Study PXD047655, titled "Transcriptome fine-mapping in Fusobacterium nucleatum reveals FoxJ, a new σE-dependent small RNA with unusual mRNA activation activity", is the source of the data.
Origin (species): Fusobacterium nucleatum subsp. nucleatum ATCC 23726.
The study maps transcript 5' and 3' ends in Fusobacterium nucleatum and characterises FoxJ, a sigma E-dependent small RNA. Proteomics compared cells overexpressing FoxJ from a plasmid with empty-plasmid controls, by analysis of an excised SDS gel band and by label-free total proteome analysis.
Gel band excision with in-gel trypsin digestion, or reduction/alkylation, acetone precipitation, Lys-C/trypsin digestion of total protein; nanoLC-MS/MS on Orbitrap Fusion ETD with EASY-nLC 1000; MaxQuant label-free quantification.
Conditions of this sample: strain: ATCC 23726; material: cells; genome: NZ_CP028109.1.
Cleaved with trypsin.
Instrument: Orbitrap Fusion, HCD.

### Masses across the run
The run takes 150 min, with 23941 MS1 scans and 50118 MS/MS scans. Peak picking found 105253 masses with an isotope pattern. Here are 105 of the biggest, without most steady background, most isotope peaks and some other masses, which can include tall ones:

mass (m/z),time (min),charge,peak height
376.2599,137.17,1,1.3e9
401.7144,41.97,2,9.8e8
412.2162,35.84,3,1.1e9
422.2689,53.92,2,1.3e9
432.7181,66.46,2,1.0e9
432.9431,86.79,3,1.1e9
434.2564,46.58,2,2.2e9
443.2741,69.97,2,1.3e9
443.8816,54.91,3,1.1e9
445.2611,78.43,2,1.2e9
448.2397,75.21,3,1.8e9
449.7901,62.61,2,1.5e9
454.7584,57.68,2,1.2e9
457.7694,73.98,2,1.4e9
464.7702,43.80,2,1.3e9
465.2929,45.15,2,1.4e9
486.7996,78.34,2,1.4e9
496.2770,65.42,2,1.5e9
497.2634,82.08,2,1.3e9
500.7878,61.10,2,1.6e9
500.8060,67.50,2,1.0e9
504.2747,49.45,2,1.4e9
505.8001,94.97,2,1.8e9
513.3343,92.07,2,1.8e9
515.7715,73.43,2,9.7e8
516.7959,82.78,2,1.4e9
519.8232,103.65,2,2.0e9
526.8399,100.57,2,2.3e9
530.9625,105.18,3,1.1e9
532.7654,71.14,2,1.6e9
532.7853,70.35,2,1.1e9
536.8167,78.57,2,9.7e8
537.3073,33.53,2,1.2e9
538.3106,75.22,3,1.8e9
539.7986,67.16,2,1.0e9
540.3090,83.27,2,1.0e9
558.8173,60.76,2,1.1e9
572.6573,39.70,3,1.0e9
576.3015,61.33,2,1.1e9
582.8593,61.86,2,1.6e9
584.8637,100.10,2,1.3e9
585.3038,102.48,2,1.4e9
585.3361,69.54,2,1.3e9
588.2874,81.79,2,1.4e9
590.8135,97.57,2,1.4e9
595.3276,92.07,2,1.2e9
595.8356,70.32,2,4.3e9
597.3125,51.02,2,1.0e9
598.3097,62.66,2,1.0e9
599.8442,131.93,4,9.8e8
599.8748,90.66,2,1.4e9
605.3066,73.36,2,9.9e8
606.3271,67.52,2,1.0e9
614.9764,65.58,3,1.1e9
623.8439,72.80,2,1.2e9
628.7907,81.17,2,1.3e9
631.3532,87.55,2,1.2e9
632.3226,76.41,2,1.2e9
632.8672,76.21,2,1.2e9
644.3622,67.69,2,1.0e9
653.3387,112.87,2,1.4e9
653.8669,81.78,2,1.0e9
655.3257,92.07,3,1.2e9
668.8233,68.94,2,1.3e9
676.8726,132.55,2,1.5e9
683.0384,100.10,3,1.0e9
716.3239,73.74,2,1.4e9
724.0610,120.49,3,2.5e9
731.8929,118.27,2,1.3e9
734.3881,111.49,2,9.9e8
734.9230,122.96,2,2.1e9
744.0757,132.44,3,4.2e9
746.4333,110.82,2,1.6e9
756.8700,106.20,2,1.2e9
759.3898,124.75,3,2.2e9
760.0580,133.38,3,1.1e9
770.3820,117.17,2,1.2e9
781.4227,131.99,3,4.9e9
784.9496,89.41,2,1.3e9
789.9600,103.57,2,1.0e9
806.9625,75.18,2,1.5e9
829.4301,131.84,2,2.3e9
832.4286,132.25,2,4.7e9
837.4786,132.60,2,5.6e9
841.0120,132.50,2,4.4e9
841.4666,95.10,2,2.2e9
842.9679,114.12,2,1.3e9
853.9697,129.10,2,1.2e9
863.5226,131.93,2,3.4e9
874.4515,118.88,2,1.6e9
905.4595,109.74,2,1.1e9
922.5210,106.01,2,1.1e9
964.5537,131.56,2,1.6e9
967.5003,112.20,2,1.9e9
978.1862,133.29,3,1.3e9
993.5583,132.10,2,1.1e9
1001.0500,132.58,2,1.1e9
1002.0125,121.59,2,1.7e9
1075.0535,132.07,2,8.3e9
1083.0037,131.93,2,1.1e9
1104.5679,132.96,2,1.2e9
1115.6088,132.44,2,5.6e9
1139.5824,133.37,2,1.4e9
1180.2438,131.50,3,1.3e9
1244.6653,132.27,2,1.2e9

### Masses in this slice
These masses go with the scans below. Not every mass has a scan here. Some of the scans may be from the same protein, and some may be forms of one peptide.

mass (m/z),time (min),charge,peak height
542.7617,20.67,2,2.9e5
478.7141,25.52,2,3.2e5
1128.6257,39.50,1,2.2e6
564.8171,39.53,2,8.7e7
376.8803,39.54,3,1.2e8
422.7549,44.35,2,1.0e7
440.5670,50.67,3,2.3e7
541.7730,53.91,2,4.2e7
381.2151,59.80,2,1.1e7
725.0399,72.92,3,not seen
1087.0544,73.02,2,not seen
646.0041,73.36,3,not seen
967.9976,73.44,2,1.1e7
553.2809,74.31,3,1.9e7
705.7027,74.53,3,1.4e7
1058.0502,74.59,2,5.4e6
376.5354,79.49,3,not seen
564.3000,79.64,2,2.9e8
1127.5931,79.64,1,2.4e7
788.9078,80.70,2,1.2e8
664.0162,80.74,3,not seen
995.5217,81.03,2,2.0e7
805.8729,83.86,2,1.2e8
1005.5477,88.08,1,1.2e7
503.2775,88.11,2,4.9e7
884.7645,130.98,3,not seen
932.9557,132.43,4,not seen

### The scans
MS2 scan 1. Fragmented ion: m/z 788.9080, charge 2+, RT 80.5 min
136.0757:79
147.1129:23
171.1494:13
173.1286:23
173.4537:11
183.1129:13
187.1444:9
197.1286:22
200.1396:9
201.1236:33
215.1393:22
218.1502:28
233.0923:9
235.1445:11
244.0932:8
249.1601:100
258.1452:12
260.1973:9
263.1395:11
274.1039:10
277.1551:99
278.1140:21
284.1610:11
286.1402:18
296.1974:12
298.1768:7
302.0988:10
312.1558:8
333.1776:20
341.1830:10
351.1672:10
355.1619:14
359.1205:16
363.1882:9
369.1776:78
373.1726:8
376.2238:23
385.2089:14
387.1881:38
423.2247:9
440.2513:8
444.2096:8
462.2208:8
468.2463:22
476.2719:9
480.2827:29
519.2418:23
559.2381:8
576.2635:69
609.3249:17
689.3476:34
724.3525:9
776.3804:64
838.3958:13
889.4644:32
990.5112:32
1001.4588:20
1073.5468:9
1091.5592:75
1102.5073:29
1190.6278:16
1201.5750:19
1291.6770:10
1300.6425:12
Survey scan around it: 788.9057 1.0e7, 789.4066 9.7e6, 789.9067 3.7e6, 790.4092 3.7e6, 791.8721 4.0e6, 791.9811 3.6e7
Possible sequences:
1. GDITVTTLSLGGEDAK (99%)
Peak identities: 147.1129: y1, 218.1502: y2, 333.1776: y3, 462.2208: y4, 519.2418: y5, 576.2635: y6, 689.3476: y7, 776.3804: y8, 889.4644: y9, 990.5112: y10, 1091.5592: y11, 1190.6278: y12, 1291.6770: y13, 286.1402: b3, 387.1881: b4, 200.1396: y2-H2O, 201.1236: y2-NH3, 444.2096: y4-H2O, 559.2381: y6-NH3, 1073.5468: y11-H2O, 369.1776: b4-H2O, 468.2463: b5-H2O, 258.1452: a3, 187.1444: internal-IT-CO, 197.1286: internal-IT-H2O, 215.1393: internal-IT, 244.0932: internal-GGE, 302.0988: internal-GED, 359.1205: internal-GGED

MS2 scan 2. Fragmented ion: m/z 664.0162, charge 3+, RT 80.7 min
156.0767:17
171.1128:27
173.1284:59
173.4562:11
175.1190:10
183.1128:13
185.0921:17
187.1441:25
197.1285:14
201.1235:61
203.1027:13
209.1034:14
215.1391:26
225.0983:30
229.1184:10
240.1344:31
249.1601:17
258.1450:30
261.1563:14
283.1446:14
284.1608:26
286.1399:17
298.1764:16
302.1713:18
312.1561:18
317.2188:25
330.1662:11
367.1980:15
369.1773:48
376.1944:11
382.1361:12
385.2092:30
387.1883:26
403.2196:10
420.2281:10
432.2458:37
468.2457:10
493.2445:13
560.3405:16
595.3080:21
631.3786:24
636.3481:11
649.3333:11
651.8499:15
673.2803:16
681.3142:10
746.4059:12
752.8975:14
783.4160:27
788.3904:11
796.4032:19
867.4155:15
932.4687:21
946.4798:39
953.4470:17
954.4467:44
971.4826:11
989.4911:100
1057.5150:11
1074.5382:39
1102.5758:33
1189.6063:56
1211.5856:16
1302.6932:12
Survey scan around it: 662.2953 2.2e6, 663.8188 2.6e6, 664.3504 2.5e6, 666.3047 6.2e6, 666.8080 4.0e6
Against scan 1, this peptide measures about 413.23 Da heavier. Shared peaks include that scan's b3 and b4. Moved by the same mass: that scan's y1 to 560.3405 (y5 here), y2 to 631.3786 (y6 here), y3 to 746.4059 (y7 here), y5 to 932.4687 (y9 here), y6 to 989.4911 (y10 here).
Possible sequences:
1. GDITVTTLSLGGEDAKN(+0.98)GLK (98%)
Peak identities: 317.2188: y3, 432.2458: y4, 560.3405: y5, 631.3786: y6, 746.4059: y7, 932.4687: y9, 989.4911: y10, 1102.5758: y11, 1189.6063: y12, 595.3080: y12²⁺, 1302.6932: y13, 651.8499: y13²⁺, 752.8975: y15²⁺, 286.1399: b3, 387.1883: b4, 971.4826: y10-H2O, 369.1773: b4-H2O, 468.2457: b5-H2O, 258.1450: a3, 284.1608: internal-TVT-H2O, 302.1713: internal-TVT, 312.1561: internal-DIT-H2O, 330.1662: internal-DIT, 403.2196: internal-TVTT

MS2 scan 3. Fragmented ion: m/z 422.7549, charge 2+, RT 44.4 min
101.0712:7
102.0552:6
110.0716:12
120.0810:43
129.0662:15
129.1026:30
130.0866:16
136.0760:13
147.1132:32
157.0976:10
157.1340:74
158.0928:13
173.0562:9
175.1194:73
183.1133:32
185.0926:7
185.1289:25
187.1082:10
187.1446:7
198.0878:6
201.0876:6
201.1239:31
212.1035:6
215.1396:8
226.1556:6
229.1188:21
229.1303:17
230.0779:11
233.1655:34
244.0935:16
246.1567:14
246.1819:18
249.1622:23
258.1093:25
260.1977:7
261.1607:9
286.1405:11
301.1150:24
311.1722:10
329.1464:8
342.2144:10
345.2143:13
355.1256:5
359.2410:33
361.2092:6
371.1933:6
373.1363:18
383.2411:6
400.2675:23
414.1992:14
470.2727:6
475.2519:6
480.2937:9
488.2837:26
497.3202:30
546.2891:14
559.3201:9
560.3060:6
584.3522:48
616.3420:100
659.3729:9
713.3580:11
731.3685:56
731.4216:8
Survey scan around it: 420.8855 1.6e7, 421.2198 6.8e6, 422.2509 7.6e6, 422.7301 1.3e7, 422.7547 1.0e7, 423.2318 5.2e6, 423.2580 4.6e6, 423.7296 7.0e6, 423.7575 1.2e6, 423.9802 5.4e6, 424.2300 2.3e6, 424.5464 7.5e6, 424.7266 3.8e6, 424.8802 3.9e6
Possible sequences:
1. LFSPPKR (90%)
Peak identities: 175.1194: y1, 400.2675: y3, 497.3202: y4, 249.1622: y4²⁺, 584.3522: y5, 731.4216: y6, 261.1607: b2, 158.0928: y1-NH3, 383.2411: y3-NH3, 480.2937: y4-NH3, 233.1655: a2, 120.0810: F immonium

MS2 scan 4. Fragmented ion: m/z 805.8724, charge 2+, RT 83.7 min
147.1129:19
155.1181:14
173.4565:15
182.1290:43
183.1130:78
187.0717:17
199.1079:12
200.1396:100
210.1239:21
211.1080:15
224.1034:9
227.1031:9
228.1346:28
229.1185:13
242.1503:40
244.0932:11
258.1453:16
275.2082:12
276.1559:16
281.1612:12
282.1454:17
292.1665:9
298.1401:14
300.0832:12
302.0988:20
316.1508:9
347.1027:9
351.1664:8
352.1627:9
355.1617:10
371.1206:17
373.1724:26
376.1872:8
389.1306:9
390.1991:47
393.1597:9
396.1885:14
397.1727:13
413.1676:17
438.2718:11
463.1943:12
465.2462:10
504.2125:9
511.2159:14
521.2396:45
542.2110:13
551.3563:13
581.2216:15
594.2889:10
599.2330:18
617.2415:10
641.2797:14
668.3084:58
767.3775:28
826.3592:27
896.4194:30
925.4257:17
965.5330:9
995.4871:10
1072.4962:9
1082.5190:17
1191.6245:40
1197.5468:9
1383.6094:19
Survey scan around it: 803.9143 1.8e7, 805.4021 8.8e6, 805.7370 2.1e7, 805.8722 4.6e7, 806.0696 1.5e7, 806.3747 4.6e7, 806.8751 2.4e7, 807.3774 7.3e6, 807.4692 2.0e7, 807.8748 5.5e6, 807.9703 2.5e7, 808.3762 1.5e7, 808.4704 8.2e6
Possible sequences:
1. QVADDSVEVFMNEK (99%)
Peak identities: 147.1129: y1, 276.1559: y2, 390.1991: y3, 521.2396: y4, 668.3084: y5, 767.3775: y6, 896.4194: y7, 995.4871: y8, 1082.5190: y9, 1197.5468: y10, 1383.6094: y12, 228.1346: b2, 258.1453: y2-H2O, 373.1724: y3-NH3, 504.2125: y4-NH3, 210.1239: b2-H2O, 211.1080: b2-NH3, 281.1612: b3-H2O, 282.1454: b3-NH3, 396.1885: b4-H2O, 397.1727: b4-NH3, 511.2159: b5-H2O, 599.2330: b6-NH3, 826.3592: b8-H2O, 925.4257: b9-H2O, 1072.4962: b10-H2O, 200.1396: a2, 187.0717: internal-AD, 229.1185: internal-VE, 244.0932: internal-NE, 298.1401: internal-SVE-H2O, 302.0988: internal-ADD, 316.1508: internal-SVE, 376.1872: internal-EVF, 389.1306: internal-ADDS, 393.1597: internal-FMN

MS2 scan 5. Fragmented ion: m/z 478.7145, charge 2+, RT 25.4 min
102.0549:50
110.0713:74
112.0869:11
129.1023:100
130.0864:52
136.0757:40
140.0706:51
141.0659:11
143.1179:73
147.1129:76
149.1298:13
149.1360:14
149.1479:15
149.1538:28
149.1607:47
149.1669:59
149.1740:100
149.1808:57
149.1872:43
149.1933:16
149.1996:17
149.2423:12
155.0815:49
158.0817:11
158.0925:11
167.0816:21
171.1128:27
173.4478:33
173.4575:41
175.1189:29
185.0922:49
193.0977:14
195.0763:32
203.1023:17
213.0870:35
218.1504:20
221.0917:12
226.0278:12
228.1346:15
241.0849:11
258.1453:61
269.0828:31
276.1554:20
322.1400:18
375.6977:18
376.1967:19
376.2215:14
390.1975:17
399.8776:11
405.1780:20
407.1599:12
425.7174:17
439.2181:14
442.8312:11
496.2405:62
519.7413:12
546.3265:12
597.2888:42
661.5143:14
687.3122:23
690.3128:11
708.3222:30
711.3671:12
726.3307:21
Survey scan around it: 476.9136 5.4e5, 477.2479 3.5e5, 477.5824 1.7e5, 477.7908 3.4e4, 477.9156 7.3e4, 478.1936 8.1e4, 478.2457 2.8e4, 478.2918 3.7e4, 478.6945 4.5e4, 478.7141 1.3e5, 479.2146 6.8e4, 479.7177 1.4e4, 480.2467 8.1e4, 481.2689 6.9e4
Possible sequences:
1. ETETGYEK (99%)
Peak identities: 147.1129: y1, 276.1554: y2, 439.2181: y3, 496.2405: y4, 597.2888: y5, 726.3307: y6, 129.1023: y1-H2O, 130.0864: y1-NH3, 258.1453: y2-H2O, 708.3222: y6-H2O, 213.0870: b2-H2O, 102.0549: a1, 203.1023: a2, 322.1400: internal-TGY, 136.0757: Y immonium

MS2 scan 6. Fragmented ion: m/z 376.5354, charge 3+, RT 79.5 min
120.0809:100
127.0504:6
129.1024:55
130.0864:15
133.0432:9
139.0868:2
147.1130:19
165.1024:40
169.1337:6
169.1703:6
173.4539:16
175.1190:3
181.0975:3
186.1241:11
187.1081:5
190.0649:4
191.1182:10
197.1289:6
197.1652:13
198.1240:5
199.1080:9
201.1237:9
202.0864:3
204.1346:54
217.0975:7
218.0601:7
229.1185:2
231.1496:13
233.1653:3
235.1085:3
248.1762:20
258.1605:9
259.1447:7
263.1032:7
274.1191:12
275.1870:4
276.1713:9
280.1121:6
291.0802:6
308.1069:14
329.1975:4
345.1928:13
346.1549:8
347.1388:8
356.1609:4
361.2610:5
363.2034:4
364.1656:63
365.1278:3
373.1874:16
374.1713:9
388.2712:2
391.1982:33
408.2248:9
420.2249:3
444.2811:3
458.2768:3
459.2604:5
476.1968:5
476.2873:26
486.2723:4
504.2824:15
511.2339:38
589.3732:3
Possible sequences:
1. KFDIIFC(+57.02)GK (99%)
Peak identities: 147.1130: y1, 204.1346: y2, 364.1656: y3, 511.2339: y4, 276.1713: b2, 391.1982: b3, 504.2824: b4, 129.1024: y1-H2O, 130.0864: y1-NH3, 186.1241: y2-H2O, 187.1081: y2-NH3, 346.1549: y3-H2O, 347.1388: y3-NH3, 258.1605: b2-H2O, 259.1447: b2-NH3, 373.1874: b3-H2O, 374.1713: b3-NH3, 486.2723: b4-H2O, 248.1762: a2, 363.2034: a3, 476.2873: a4, 190.0649: internal-C(+57.02)G-CO, 201.1237: internal-DI-CO, 218.0601: internal-C(+57.02)G, 229.1185: internal-DI, 235.1085: internal-FD-CO, 263.1032: internal-FD, 280.1121: internal-FC(+57.02)-CO, 308.1069: internal-FC(+57.02), 365.1278: internal-FC(+57.02)G, 120.0809: F immonium, 133.0432: C(cam) immonium

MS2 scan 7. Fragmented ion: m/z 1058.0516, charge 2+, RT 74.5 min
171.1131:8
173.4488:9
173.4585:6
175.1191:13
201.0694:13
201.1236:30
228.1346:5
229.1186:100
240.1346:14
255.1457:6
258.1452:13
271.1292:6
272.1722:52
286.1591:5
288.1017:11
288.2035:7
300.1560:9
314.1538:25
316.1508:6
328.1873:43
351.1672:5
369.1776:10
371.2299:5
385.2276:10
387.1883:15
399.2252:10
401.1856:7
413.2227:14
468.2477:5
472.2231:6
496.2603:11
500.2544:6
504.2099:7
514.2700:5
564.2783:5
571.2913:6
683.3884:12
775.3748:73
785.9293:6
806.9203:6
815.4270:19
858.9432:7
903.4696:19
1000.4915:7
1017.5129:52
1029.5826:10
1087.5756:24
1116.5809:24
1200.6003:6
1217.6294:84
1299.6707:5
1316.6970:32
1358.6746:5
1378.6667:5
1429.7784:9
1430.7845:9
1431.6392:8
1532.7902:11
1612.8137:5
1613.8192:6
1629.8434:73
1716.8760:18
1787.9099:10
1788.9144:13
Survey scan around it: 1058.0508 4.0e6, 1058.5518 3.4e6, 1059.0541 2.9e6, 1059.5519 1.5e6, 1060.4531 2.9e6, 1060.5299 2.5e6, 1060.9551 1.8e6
Possible sequences:
1. VEVASPCLVTVNKPNYEPR (70%)
2. VEVASPCIVTVNKPNYEPR (25%)
The I/L forms fit the peaks equally well.
Peak identities for the leading candidate: 175.1191: y1, 272.1722: y2, 564.2783: y4, 775.3748: y6, 903.4696: y7, 1017.5129: y8, 1116.5809: y9, 1217.6294: y10, 1316.6970: y11, 1429.7784: y12, 1532.7902: y13, 1629.8434: y14, 815.4270: y14²⁺, 1716.8760: y15, 858.9432: y15²⁺, 1787.9099: y16, 229.1186: b2, 328.1873: b3, 399.2252: b4, 255.1457: y2-NH3, 1000.4915: y8-NH3, 1200.6003: y10-NH3, 1299.6707: y11-NH3, 1612.8137: y14-NH3, 468.2477: b5-H2O, 201.1236: a2, 371.2299: a4, 171.1131: internal-VA, 201.0694: internal-PC, 240.1346: internal-VAS-H2O, 258.1452: internal-VAS, 288.1017: internal-SPC, 300.1560: internal-EVA, 314.1538: internal-PCL, 387.1883: internal-EVAS, 401.1856: internal-SPCL, 413.2227: internal-PCLV, 504.2099: internal-PNYE, 514.2700: internal-PCLVT, 1430.7845: y12+i, 1613.8192: y14-NH3+i, 1788.9144: y16+i

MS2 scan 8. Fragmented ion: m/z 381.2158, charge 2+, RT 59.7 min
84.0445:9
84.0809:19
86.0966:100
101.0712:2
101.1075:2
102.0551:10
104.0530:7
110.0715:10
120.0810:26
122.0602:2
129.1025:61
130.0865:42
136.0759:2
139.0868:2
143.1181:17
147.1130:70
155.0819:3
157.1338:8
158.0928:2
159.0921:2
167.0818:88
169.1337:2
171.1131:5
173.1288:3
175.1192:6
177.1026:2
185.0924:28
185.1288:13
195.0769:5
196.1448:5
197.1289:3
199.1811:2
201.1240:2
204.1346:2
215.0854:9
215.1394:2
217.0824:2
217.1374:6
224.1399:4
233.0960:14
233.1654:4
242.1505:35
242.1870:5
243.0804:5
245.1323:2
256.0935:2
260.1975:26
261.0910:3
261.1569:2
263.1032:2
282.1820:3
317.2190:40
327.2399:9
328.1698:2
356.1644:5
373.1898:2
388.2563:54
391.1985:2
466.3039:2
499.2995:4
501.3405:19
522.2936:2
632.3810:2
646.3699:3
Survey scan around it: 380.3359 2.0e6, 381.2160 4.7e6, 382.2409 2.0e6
Possible sequences:
1. EMLAGLK (99%)
Peak identities: 147.1130: y1, 260.1975: y2, 317.2190: y3, 388.2563: y4, 501.3405: y5, 632.3810: y6, 261.0910: b2, 129.1025: y1-H2O, 130.0865: y1-NH3, 242.1870: y2-H2O, 243.0804: b2-H2O, 356.1644: b3-H2O, 102.0551: a1, 233.0960: a2, 143.1181: internal-GL-CO, 157.1338: internal-LA-CO, 171.1131: internal-GL, 185.1288: internal-LA, 217.1374: internal-ML-CO, 242.1505: internal-LAG, 245.1323: internal-ML, 373.1898: internal-MLAG, 84.0445: E-H2O immonium, 84.0809: K-NH3 immonium, 86.0966: L/I immonium, 101.1075: K immonium, 104.0530: M immonium

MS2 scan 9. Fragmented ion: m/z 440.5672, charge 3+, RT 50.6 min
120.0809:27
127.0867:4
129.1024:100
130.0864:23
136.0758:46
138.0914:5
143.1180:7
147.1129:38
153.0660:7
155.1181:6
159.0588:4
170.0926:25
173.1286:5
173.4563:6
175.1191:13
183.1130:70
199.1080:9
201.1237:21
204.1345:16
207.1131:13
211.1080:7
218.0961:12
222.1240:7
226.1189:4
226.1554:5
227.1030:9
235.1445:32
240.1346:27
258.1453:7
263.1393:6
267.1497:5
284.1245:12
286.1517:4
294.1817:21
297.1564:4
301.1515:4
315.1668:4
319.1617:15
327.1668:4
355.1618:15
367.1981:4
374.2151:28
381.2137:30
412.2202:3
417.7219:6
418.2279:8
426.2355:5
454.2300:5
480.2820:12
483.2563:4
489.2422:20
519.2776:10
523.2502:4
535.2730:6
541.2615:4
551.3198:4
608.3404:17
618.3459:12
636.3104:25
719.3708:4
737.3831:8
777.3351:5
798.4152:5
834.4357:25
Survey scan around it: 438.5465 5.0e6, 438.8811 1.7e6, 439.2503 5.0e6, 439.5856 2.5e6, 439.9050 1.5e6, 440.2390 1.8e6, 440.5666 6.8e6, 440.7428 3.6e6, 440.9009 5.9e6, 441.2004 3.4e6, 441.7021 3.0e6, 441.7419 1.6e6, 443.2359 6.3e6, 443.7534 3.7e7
Possible sequences:
1. EVEKPEGAVSFK (99%)
Peak identities: 147.1129: y1, 294.1817: y2, 381.2137: y3, 480.2820: y4, 551.3198: y5, 608.3404: y6, 737.3831: y7, 834.4357: y8, 417.7219: y8²⁺, 129.1024: y1-H2O, 130.0864: y1-NH3, 719.3708: y7-H2O, 211.1080: b2-H2O, 201.1237: a2, 240.1346: internal-AVS-H2O, 258.1453: internal-AVS, 284.1245: internal-PEG, 315.1668: internal-GAVS, 355.1618: internal-PEGA, 412.2202: internal-KPEG, 454.2300: internal-PEGAV, 541.2615: internal-PEGAVS, 120.0809: F immonium

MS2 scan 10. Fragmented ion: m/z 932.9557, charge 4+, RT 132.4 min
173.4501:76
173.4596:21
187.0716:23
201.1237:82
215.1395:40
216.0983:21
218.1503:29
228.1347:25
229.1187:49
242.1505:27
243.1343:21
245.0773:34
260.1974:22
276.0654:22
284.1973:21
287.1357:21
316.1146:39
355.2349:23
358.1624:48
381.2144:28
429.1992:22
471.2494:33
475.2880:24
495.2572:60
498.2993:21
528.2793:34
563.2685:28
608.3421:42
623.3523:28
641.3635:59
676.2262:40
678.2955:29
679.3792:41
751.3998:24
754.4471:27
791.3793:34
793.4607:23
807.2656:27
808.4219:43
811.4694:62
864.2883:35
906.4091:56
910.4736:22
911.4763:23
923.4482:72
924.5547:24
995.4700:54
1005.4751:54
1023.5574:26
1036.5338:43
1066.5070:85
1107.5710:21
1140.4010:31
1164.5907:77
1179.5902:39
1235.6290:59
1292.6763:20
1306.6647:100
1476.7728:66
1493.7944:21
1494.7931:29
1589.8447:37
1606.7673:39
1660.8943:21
Possible sequences:
1. ETTDFAAGQVGIMLADELNYGVVTNLVDIDTEGEK picked at isotope +1 (55%)
Peak identities: 563.2685: y5, 678.2955: y6, 791.3793: y7, 906.4091: y8, 1005.4751: y9

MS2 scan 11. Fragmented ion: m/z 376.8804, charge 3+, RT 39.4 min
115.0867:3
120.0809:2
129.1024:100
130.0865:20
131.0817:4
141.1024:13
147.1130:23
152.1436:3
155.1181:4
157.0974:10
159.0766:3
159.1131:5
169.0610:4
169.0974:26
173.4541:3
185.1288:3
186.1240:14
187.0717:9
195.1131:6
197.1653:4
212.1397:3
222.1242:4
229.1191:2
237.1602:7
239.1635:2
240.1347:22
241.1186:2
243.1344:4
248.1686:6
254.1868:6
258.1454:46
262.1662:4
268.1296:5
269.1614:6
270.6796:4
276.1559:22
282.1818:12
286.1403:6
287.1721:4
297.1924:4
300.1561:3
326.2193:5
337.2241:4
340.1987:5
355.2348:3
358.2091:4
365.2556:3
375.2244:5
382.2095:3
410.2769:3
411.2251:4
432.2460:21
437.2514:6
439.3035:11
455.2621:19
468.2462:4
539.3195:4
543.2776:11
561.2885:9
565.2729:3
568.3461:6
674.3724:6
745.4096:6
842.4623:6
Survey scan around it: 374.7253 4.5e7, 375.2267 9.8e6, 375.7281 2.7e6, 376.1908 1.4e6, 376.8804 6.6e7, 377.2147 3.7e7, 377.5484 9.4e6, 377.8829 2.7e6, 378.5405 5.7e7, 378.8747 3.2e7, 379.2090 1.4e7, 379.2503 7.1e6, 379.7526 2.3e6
Possible sequences:
1. TGKPALEGVEK (99%)
Peak identities: 147.1130: y1, 276.1559: y2, 375.2244: y3, 432.2460: y4, 561.2885: y5, 674.3724: y6, 745.4096: y7, 842.4623: y8, 159.0766: b2, 287.1721: b3, 455.2621: b5, 568.3461: b6, 129.1024: y1-H2O, 130.0865: y1-NH3, 258.1454: y2-H2O, 543.2776: y5-H2O, 269.1614: b3-H2O, 437.2514: b5-H2O, 131.0817: a2, 268.1296: internal-EGV-H2O, 282.1818: internal-PAL, 286.1403: internal-EGV, 297.1924: internal-KPA, 300.1561: internal-LEG, 410.2769: internal-KPAL, 411.2251: internal-PALE, 468.2462: internal-PALEG

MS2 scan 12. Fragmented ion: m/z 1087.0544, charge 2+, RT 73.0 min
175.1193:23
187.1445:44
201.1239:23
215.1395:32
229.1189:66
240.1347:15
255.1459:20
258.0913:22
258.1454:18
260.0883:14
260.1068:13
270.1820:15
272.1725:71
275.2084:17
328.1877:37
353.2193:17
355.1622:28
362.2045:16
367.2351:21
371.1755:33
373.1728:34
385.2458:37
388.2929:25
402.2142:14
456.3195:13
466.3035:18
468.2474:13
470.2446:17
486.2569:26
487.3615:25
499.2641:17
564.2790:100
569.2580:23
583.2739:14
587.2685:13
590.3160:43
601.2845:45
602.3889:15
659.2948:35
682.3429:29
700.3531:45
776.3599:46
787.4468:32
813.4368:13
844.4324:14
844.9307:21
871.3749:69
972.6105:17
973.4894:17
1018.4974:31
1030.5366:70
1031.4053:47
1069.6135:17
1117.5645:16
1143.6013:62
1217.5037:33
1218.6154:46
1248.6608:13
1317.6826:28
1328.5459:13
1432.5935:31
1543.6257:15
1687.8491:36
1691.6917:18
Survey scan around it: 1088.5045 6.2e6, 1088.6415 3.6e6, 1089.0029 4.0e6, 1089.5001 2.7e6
Possible sequences:
1. VEVASPC(+57.02)LVTVNKPN(+0.98)YEPR (70%)
2. VEVASPC(+57.02)IVTVNKPN(+0.98)YEPR (25%)
The I/L forms fit the peaks equally well.
Peak identities for the leading candidate: 175.1193: y1, 272.1725: y2, 564.2790: y4, 776.3599: y6, 1018.4974: y8, 1117.5645: y9, 1218.6154: y10, 1317.6826: y11, 1687.8491: y14, 844.4324: y14²⁺, 229.1189: b2, 328.1877: b3, 486.2569: b5, 255.1459: y2-NH3, 468.2474: b5-H2O, 201.1239: a2, 240.1347: internal-VAS-H2O, 258.1454: internal-VAS, 371.1755: internal-PC(+57.02)L, 470.2446: internal-PC(+57.02)LV, 844.9307: y14²⁺+i

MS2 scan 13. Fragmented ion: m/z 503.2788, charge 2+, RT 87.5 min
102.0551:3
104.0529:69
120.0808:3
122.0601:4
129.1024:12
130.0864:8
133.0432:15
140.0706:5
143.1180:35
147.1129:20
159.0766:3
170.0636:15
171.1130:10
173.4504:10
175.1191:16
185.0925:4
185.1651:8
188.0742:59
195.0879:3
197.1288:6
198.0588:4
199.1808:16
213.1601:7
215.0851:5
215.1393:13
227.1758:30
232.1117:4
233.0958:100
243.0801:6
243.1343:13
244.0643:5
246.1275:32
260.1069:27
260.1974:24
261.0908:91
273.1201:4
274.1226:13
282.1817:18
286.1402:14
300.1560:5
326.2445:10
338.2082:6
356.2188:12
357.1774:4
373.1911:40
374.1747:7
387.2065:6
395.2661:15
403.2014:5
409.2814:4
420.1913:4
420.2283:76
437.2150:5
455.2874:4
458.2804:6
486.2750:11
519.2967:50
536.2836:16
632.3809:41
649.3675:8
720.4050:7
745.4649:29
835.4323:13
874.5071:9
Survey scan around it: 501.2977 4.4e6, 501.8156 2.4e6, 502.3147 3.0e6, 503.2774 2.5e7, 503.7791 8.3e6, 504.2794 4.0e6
Possible sequences:
1. MEILVC(+57.02)IK (99%)
Peak identities: 147.1129: y1, 260.1974: y2, 420.2283: y3, 519.2967: y4, 632.3809: y5, 745.4649: y6, 874.5071: y7, 261.0908: b2, 374.1747: b3, 129.1024: y1-H2O, 130.0864: y1-NH3, 403.2014: y3-NH3, 243.0801: b2-H2O, 233.0958: a2, 185.1651: internal-LV-CO, 199.1808: internal-IL-CO, 213.1601: internal-LV, 215.1393: internal-EI-CO, 227.1758: internal-IL, 232.1117: internal-VC(+57.02)-CO, 243.1343: internal-EI, 246.1275: internal-C(+57.02)I-CO, 260.1069: internal-VC(+57.02), 274.1226: internal-C(+57.02)I, 326.2445: internal-ILV, 338.2082: internal-EIL-H2O, 356.2188: internal-EIL, 373.1911: internal-LVC(+57.02), 455.2874: internal-EILV, 486.2750: internal-ILVC(+57.02), 102.0551: E immonium, 104.0529: M immonium, 133.0432: C(cam) immonium

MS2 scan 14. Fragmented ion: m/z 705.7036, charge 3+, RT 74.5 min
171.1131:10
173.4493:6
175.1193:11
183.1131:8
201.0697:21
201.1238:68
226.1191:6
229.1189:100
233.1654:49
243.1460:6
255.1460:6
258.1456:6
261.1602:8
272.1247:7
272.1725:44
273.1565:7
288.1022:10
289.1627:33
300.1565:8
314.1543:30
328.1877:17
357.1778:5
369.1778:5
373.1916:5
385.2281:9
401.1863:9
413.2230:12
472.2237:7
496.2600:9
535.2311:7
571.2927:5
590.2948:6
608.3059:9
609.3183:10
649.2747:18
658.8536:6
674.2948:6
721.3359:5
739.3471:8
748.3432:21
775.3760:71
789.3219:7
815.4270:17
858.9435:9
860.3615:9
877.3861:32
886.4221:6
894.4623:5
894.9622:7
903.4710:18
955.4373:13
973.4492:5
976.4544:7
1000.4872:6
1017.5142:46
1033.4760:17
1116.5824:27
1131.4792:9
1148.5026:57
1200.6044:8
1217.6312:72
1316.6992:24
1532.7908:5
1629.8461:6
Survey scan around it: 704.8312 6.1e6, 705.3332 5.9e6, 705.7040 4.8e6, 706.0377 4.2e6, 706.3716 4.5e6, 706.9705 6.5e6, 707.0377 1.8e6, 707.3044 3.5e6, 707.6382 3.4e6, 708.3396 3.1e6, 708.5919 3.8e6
Possible sequences:
1. VEVASPCLVTVNKPNYEPR (70%)
2. VEVASPCIVTVNKPNYEPR (25%)
The I/L forms fit the peaks equally well.
Peak identities for the leading candidate: 175.1193: y1, 272.1725: y2, 775.3760: y6, 903.4710: y7, 1017.5142: y8, 1116.5824: y9, 1217.6312: y10, 609.3183: y10²⁺, 1316.6992: y11, 658.8536: y11²⁺, 1532.7908: y13, 1629.8461: y14, 815.4270: y14²⁺, 858.9435: y15²⁺, 894.4623: y16²⁺, 229.1189: b2, 328.1877: b3, 255.1460: y2-NH3, 1000.4872: y8-NH3, 1200.6044: y10-NH3, 201.1238: a2, 171.1131: internal-VA, 201.0697: internal-PC, 243.1460: internal-NK, 258.1456: internal-VAS, 288.1022: internal-SPC, 300.1565: internal-EVA, 314.1543: internal-PCL, 401.1863: internal-SPCL, 413.2230: internal-PCLV, 894.9622: y16²⁺+i

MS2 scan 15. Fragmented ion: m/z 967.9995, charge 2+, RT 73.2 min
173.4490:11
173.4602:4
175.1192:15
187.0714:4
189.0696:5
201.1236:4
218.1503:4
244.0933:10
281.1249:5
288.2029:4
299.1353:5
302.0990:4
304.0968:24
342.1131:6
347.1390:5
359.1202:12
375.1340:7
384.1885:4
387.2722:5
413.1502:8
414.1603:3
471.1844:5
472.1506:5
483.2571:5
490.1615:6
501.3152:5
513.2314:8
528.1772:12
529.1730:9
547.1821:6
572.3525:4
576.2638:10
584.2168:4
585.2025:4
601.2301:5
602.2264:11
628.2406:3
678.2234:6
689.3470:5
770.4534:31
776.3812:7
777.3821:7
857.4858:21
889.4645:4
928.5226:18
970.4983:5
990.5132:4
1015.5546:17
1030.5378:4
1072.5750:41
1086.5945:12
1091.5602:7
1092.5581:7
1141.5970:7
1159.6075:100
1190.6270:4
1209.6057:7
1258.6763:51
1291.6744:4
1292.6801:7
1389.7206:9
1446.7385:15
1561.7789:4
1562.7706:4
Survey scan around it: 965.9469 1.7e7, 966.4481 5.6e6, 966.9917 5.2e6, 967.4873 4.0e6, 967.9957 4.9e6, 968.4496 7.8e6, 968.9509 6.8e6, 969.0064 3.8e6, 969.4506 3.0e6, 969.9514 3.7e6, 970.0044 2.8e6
Relative to scan 1, this peptide measures about 358.18 Da heavier. Recurring here: that scan's y6, y7, y8, y9, y10, y11, y12 and y13.
Possible sequences:
1. ETKGDITVTTLSLGGEDAK (99%)
Peak identities: 218.1503: y2, 576.2638: y6, 689.3470: y7, 776.3812: y8, 889.4645: y9, 990.5132: y10, 1091.5602: y11, 1190.6270: y12, 1291.6744: y13, 201.1236: y2-NH3, 513.2314: b5-H2O, 244.0933: internal-GGE, 302.0990: internal-GED, 359.1202: internal-GGED, 1092.5581: y11+i

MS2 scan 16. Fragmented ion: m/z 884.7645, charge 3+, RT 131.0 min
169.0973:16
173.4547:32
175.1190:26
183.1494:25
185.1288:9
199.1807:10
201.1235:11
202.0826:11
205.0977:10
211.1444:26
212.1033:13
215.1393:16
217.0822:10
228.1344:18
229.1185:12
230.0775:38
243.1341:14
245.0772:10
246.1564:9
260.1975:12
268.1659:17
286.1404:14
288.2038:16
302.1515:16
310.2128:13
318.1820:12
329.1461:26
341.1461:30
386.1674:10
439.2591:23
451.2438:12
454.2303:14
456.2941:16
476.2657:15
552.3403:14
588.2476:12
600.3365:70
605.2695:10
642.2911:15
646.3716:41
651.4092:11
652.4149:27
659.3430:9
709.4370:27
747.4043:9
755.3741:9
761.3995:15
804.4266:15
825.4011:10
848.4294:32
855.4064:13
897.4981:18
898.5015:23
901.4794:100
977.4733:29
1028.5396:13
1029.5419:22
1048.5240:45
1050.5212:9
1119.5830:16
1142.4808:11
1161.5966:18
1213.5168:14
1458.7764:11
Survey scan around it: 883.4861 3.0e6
Possible sequences:
1. NDVGMAPAVYIDGMVAFPGFPNELK (90%)
Peak identities: 260.1975: y2, 600.3365: y5, 747.4043: y6, 804.4266: y7, 901.4794: y8, 451.2438: y8²⁺, 1119.5830: y10, 230.0775: b2, 329.1461: b3, 386.1674: b4, 588.2476: b6, 855.4064: b9, 202.0826: a2, 268.1659: internal-PAV, 286.1404: internal-IDG, 302.1515: internal-MVA, 318.1820: internal-VAF, 341.1461: internal-PNE, 454.2303: internal-PNEL, 642.2911: internal-PGFPNE, 659.3430: internal-PAVYID

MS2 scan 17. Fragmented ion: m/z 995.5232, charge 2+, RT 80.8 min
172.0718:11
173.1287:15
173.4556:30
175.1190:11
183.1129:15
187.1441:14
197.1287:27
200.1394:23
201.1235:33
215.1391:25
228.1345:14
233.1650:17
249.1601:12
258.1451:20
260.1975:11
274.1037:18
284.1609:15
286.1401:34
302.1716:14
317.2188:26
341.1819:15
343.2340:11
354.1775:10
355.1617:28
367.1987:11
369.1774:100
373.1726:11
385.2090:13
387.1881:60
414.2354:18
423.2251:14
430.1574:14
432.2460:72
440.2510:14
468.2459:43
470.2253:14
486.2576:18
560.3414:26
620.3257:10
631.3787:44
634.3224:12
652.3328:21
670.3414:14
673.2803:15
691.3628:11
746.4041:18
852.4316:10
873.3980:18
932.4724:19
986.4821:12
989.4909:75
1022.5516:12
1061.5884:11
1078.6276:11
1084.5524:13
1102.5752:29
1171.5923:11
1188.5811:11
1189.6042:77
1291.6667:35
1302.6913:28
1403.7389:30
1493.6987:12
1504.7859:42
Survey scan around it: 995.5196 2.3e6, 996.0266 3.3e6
Same neutral mass as scan 2, at another charge and at about the same time. Shared peaks include scan 2's y5, y6, y7, y9, y10, y11, y12 and y13.
Possible sequences:
1. GDITVTTLSLGGEDAKN(+0.98)GLK (98%)
Peak identities: 260.1975: y2, 317.2188: y3, 432.2460: y4, 560.3414: y5, 631.3787: y6, 746.4041: y7, 932.4724: y9, 989.4909: y10, 1102.5752: y11, 1189.6042: y12, 1302.6913: y13, 1403.7389: y14, 1504.7859: y15, 286.1401: b3, 387.1881: b4, 486.2576: b5, 414.2354: y4-H2O, 1171.5923: y12-H2O, 369.1774: b4-H2O, 468.2459: b5-H2O, 670.3414: b7-H2O, 258.1451: a3, 173.1287: internal-TV-CO, 183.1129: internal-TV-H2O, 187.1441: internal-IT-CO, 197.1287: internal-IT-H2O, 200.1394: internal-AK, 201.1235: internal-TV, 215.1391: internal-IT, 228.1345: internal-LGG, 284.1609: internal-TVT-H2O, 302.1716: internal-TVT

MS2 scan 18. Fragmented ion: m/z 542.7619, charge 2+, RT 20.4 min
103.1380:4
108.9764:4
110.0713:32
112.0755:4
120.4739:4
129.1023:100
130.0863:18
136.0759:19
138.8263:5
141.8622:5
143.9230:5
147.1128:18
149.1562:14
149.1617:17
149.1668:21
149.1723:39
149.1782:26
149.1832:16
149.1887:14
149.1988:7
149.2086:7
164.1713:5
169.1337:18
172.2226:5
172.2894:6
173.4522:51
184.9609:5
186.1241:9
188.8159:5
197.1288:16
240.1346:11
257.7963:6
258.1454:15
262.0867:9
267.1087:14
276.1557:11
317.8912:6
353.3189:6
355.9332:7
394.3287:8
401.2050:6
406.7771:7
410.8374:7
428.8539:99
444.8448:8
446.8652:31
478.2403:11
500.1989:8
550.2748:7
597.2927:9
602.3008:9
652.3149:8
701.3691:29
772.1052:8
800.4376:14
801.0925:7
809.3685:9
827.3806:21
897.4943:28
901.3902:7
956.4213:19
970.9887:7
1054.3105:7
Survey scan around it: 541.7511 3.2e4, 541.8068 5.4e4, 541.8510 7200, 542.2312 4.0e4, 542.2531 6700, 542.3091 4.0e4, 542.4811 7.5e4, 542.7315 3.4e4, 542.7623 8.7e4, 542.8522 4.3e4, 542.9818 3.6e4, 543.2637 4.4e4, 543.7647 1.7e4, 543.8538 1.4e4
Compared with scan 5, the neutral mass is about 128.09 Da heavier. The peaks in common include scan 5's y1, y2 and y5.
Possible sequences:
1. KETETGYEK (99%)
Peak identities: 147.1128: y1, 276.1557: y2, 597.2927: y5, 827.3806: y7, 956.4213: y8, 258.1454: b2, 809.3685: b7, 129.1023: y1-H2O, 130.0863: y1-NH3, 240.1346: b2-H2O, 136.0759: Y immonium

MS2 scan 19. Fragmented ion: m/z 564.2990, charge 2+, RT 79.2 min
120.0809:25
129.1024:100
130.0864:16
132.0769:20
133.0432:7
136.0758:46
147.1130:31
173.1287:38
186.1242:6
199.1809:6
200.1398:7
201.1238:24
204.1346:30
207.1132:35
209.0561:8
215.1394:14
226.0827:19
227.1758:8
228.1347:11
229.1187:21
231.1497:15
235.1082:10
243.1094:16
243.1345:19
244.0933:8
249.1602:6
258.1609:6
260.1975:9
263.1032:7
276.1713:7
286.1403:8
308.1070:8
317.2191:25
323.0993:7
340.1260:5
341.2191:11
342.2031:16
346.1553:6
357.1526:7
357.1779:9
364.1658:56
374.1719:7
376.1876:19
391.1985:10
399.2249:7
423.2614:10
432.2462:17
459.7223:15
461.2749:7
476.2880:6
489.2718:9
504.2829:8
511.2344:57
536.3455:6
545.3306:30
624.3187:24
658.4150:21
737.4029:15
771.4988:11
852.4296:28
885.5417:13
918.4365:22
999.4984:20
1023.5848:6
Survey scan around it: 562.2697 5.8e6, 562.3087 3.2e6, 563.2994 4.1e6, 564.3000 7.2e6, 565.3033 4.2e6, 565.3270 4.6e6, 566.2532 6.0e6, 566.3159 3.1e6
Same neutral mass as scan 6, at another charge and at about the same time. The peaks in common include scan 6's b2, b3, b4, y1, y2, y3 and y4.
Possible sequences:
1. KFDIIFC(+57.02)GK (99%)
Peak identities: 147.1130: y1, 204.1346: y2, 364.1658: y3, 511.2344: y4, 624.3187: y5, 737.4029: y6, 852.4296: y7, 999.4984: y8, 276.1713: b2, 391.1985: b3, 504.2829: b4, 129.1024: y1-H2O, 130.0864: y1-NH3, 186.1242: y2-H2O, 346.1553: y3-H2O, 258.1609: b2-H2O, 374.1719: b3-NH3, 476.2880: a4, 342.2031: internal-DII, 376.1876: internal-FDI, 489.2718: internal-FDII, 120.0809: F immonium, 133.0432: C(cam) immonium

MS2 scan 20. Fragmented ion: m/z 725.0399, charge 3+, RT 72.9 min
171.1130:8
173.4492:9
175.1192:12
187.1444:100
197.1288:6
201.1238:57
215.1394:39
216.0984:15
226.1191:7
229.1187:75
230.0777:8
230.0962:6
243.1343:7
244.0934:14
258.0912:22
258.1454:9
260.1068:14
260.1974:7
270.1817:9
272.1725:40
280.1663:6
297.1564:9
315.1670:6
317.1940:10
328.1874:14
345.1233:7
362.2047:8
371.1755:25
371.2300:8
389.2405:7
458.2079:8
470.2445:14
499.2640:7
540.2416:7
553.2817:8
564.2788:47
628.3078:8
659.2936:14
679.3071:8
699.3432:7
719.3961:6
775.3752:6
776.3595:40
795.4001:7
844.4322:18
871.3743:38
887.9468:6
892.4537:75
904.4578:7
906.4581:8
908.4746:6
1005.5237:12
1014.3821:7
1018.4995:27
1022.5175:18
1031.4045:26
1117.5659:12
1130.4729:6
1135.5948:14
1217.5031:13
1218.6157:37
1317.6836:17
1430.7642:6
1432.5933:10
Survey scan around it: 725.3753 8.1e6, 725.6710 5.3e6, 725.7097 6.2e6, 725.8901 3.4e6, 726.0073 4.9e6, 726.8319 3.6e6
Possible sequences:
1. VEVASPC(+57.02)LVTVNKPN(+0.98)YEPR (70%)
2. VEVASPC(+57.02)IVTVNKPN(+0.98)YEPR (25%)
The I/L forms fit the peaks equally well.
Peak identities for the leading candidate: 175.1192: y1, 272.1725: y2, 564.2788: y4, 679.3071: y5, 776.3595: y6, 904.4578: y7, 1018.4995: y8, 1117.5659: y9, 1218.6157: y10, 1317.6836: y11, 1430.7642: y12, 844.4322: y14²⁺, 887.9468: y15²⁺, 229.1187: b2, 328.1874: b3, 201.1238: a2, 258.1454: internal-VAS, 297.1564: internal-TVN-H2O, 315.1670: internal-TVN, 345.1233: internal-SPC(+57.02), 371.1755: internal-PC(+57.02)L, 458.2079: internal-SPC(+57.02)L, 470.2445: internal-PC(+57.02)LV

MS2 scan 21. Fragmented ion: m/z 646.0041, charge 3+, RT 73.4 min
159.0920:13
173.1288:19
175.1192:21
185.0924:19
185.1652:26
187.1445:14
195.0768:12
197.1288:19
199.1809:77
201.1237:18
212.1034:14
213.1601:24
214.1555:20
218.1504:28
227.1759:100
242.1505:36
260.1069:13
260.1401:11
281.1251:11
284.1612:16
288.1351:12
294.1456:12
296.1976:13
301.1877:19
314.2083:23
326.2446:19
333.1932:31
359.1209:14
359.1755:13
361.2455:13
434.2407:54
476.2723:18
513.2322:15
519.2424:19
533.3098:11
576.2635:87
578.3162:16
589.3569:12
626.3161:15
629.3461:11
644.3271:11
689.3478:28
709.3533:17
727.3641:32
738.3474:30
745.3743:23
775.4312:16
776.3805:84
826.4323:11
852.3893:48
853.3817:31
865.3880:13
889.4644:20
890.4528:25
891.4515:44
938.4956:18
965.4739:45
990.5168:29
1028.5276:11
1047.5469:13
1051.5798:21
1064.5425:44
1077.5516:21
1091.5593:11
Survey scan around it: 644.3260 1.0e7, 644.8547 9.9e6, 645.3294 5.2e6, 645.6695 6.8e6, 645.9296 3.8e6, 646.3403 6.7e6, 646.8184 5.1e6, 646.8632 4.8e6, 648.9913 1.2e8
Possible sequences:
1. ETKGDITVTTLSLGGEDAK picked at isotope +1 (99%)
Peak identities: 218.1504: y2, 519.2424: y5, 576.2635: y6, 689.3478: y7, 776.3805: y8, 889.4644: y9, 990.5168: y10, 1091.5593: y11, 644.3271: b6, 745.3743: b7, 201.1237: y2-NH3, 513.2322: b5-H2O, 626.3161: b6-H2O, 727.3641: b7-H2O, 826.4323: b8-H2O, 1028.5276: b10-H2O, 296.1976: internal-ITV-H2O, 314.2083: internal-ITV, 359.1209: internal-GGED

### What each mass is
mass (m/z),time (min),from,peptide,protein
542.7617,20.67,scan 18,KETETGYEK,etfB
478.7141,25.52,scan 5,ETETGYEK,etfB
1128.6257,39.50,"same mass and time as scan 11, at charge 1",TGKPALEGVEK,etfB
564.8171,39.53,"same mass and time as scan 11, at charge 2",TGKPALEGVEK,etfB
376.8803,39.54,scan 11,TGKPALEGVEK,etfB
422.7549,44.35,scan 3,LFSPPKR,etfB
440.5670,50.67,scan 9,EVEKPEGAVSFK,FN1929
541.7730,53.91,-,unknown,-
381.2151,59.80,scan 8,EMLAGLK,FN1929
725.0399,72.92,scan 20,VEVASPC(+57.02)LVTVNKPN(+0.98)YEPR (I or L uncertain),etfB
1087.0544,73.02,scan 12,VEVASPC(+57.02)LVTVNKPN(+0.98)YEPR (I or L uncertain),etfB
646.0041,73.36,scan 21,ETKGDITVTTLSLGGEDAK picked at isotope +1,etfB
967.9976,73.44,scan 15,ETKGDITVTTLSLGGEDAK,etfB
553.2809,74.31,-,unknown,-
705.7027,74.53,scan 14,VEVASPCLVTVNKPNYEPR (I or L uncertain),etfB
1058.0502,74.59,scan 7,VEVASPCLVTVNKPNYEPR (I or L uncertain),etfB
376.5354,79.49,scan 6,KFDIIFC(+57.02)GK,etfB
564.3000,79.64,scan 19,KFDIIFC(+57.02)GK,etfB
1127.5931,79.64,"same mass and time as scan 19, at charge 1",KFDIIFC(+57.02)GK,etfB
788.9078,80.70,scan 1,GDITVTTLSLGGEDAK,etfB
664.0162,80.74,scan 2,GDITVTTLSLGGEDAKN(+0.98)GLK,etfB
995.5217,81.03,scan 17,GDITVTTLSLGGEDAKN(+0.98)GLK,etfB
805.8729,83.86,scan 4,QVADDSVEVFMNEK,etfB
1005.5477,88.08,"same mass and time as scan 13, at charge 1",MEILVC(+57.02)IK,etfB
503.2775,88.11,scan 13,MEILVC(+57.02)IK,etfB
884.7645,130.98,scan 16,NDVGMAPAVYIDGMVAFPGFPNELK,FN1929
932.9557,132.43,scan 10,ETTDFAAGQVGIMLADELNYGVVTNLVDIDTEGEK picked at isotope +1 (uncertain),"etfB, if the peptide is right"

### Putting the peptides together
- Scans 1, 2, 3, 4, 5, 6, 7, 11, 12, 13, 14, 15, 17, 18, 19, 20 and 21: 11 peptides of Electron transfer flavoprotein subunit beta (etfB, D5REL2). These scans cover residues 1-33, 51-73, 117-125, 165-192 and 225-231 of its 259 residues. Scan 10 may belong here too.
- Scans 8, 9 and 16: 3 peptides of CinA-like protein (FN1929, Q8RHR9). These scans cover residues 116-152 and 326-332 of its 402 residues.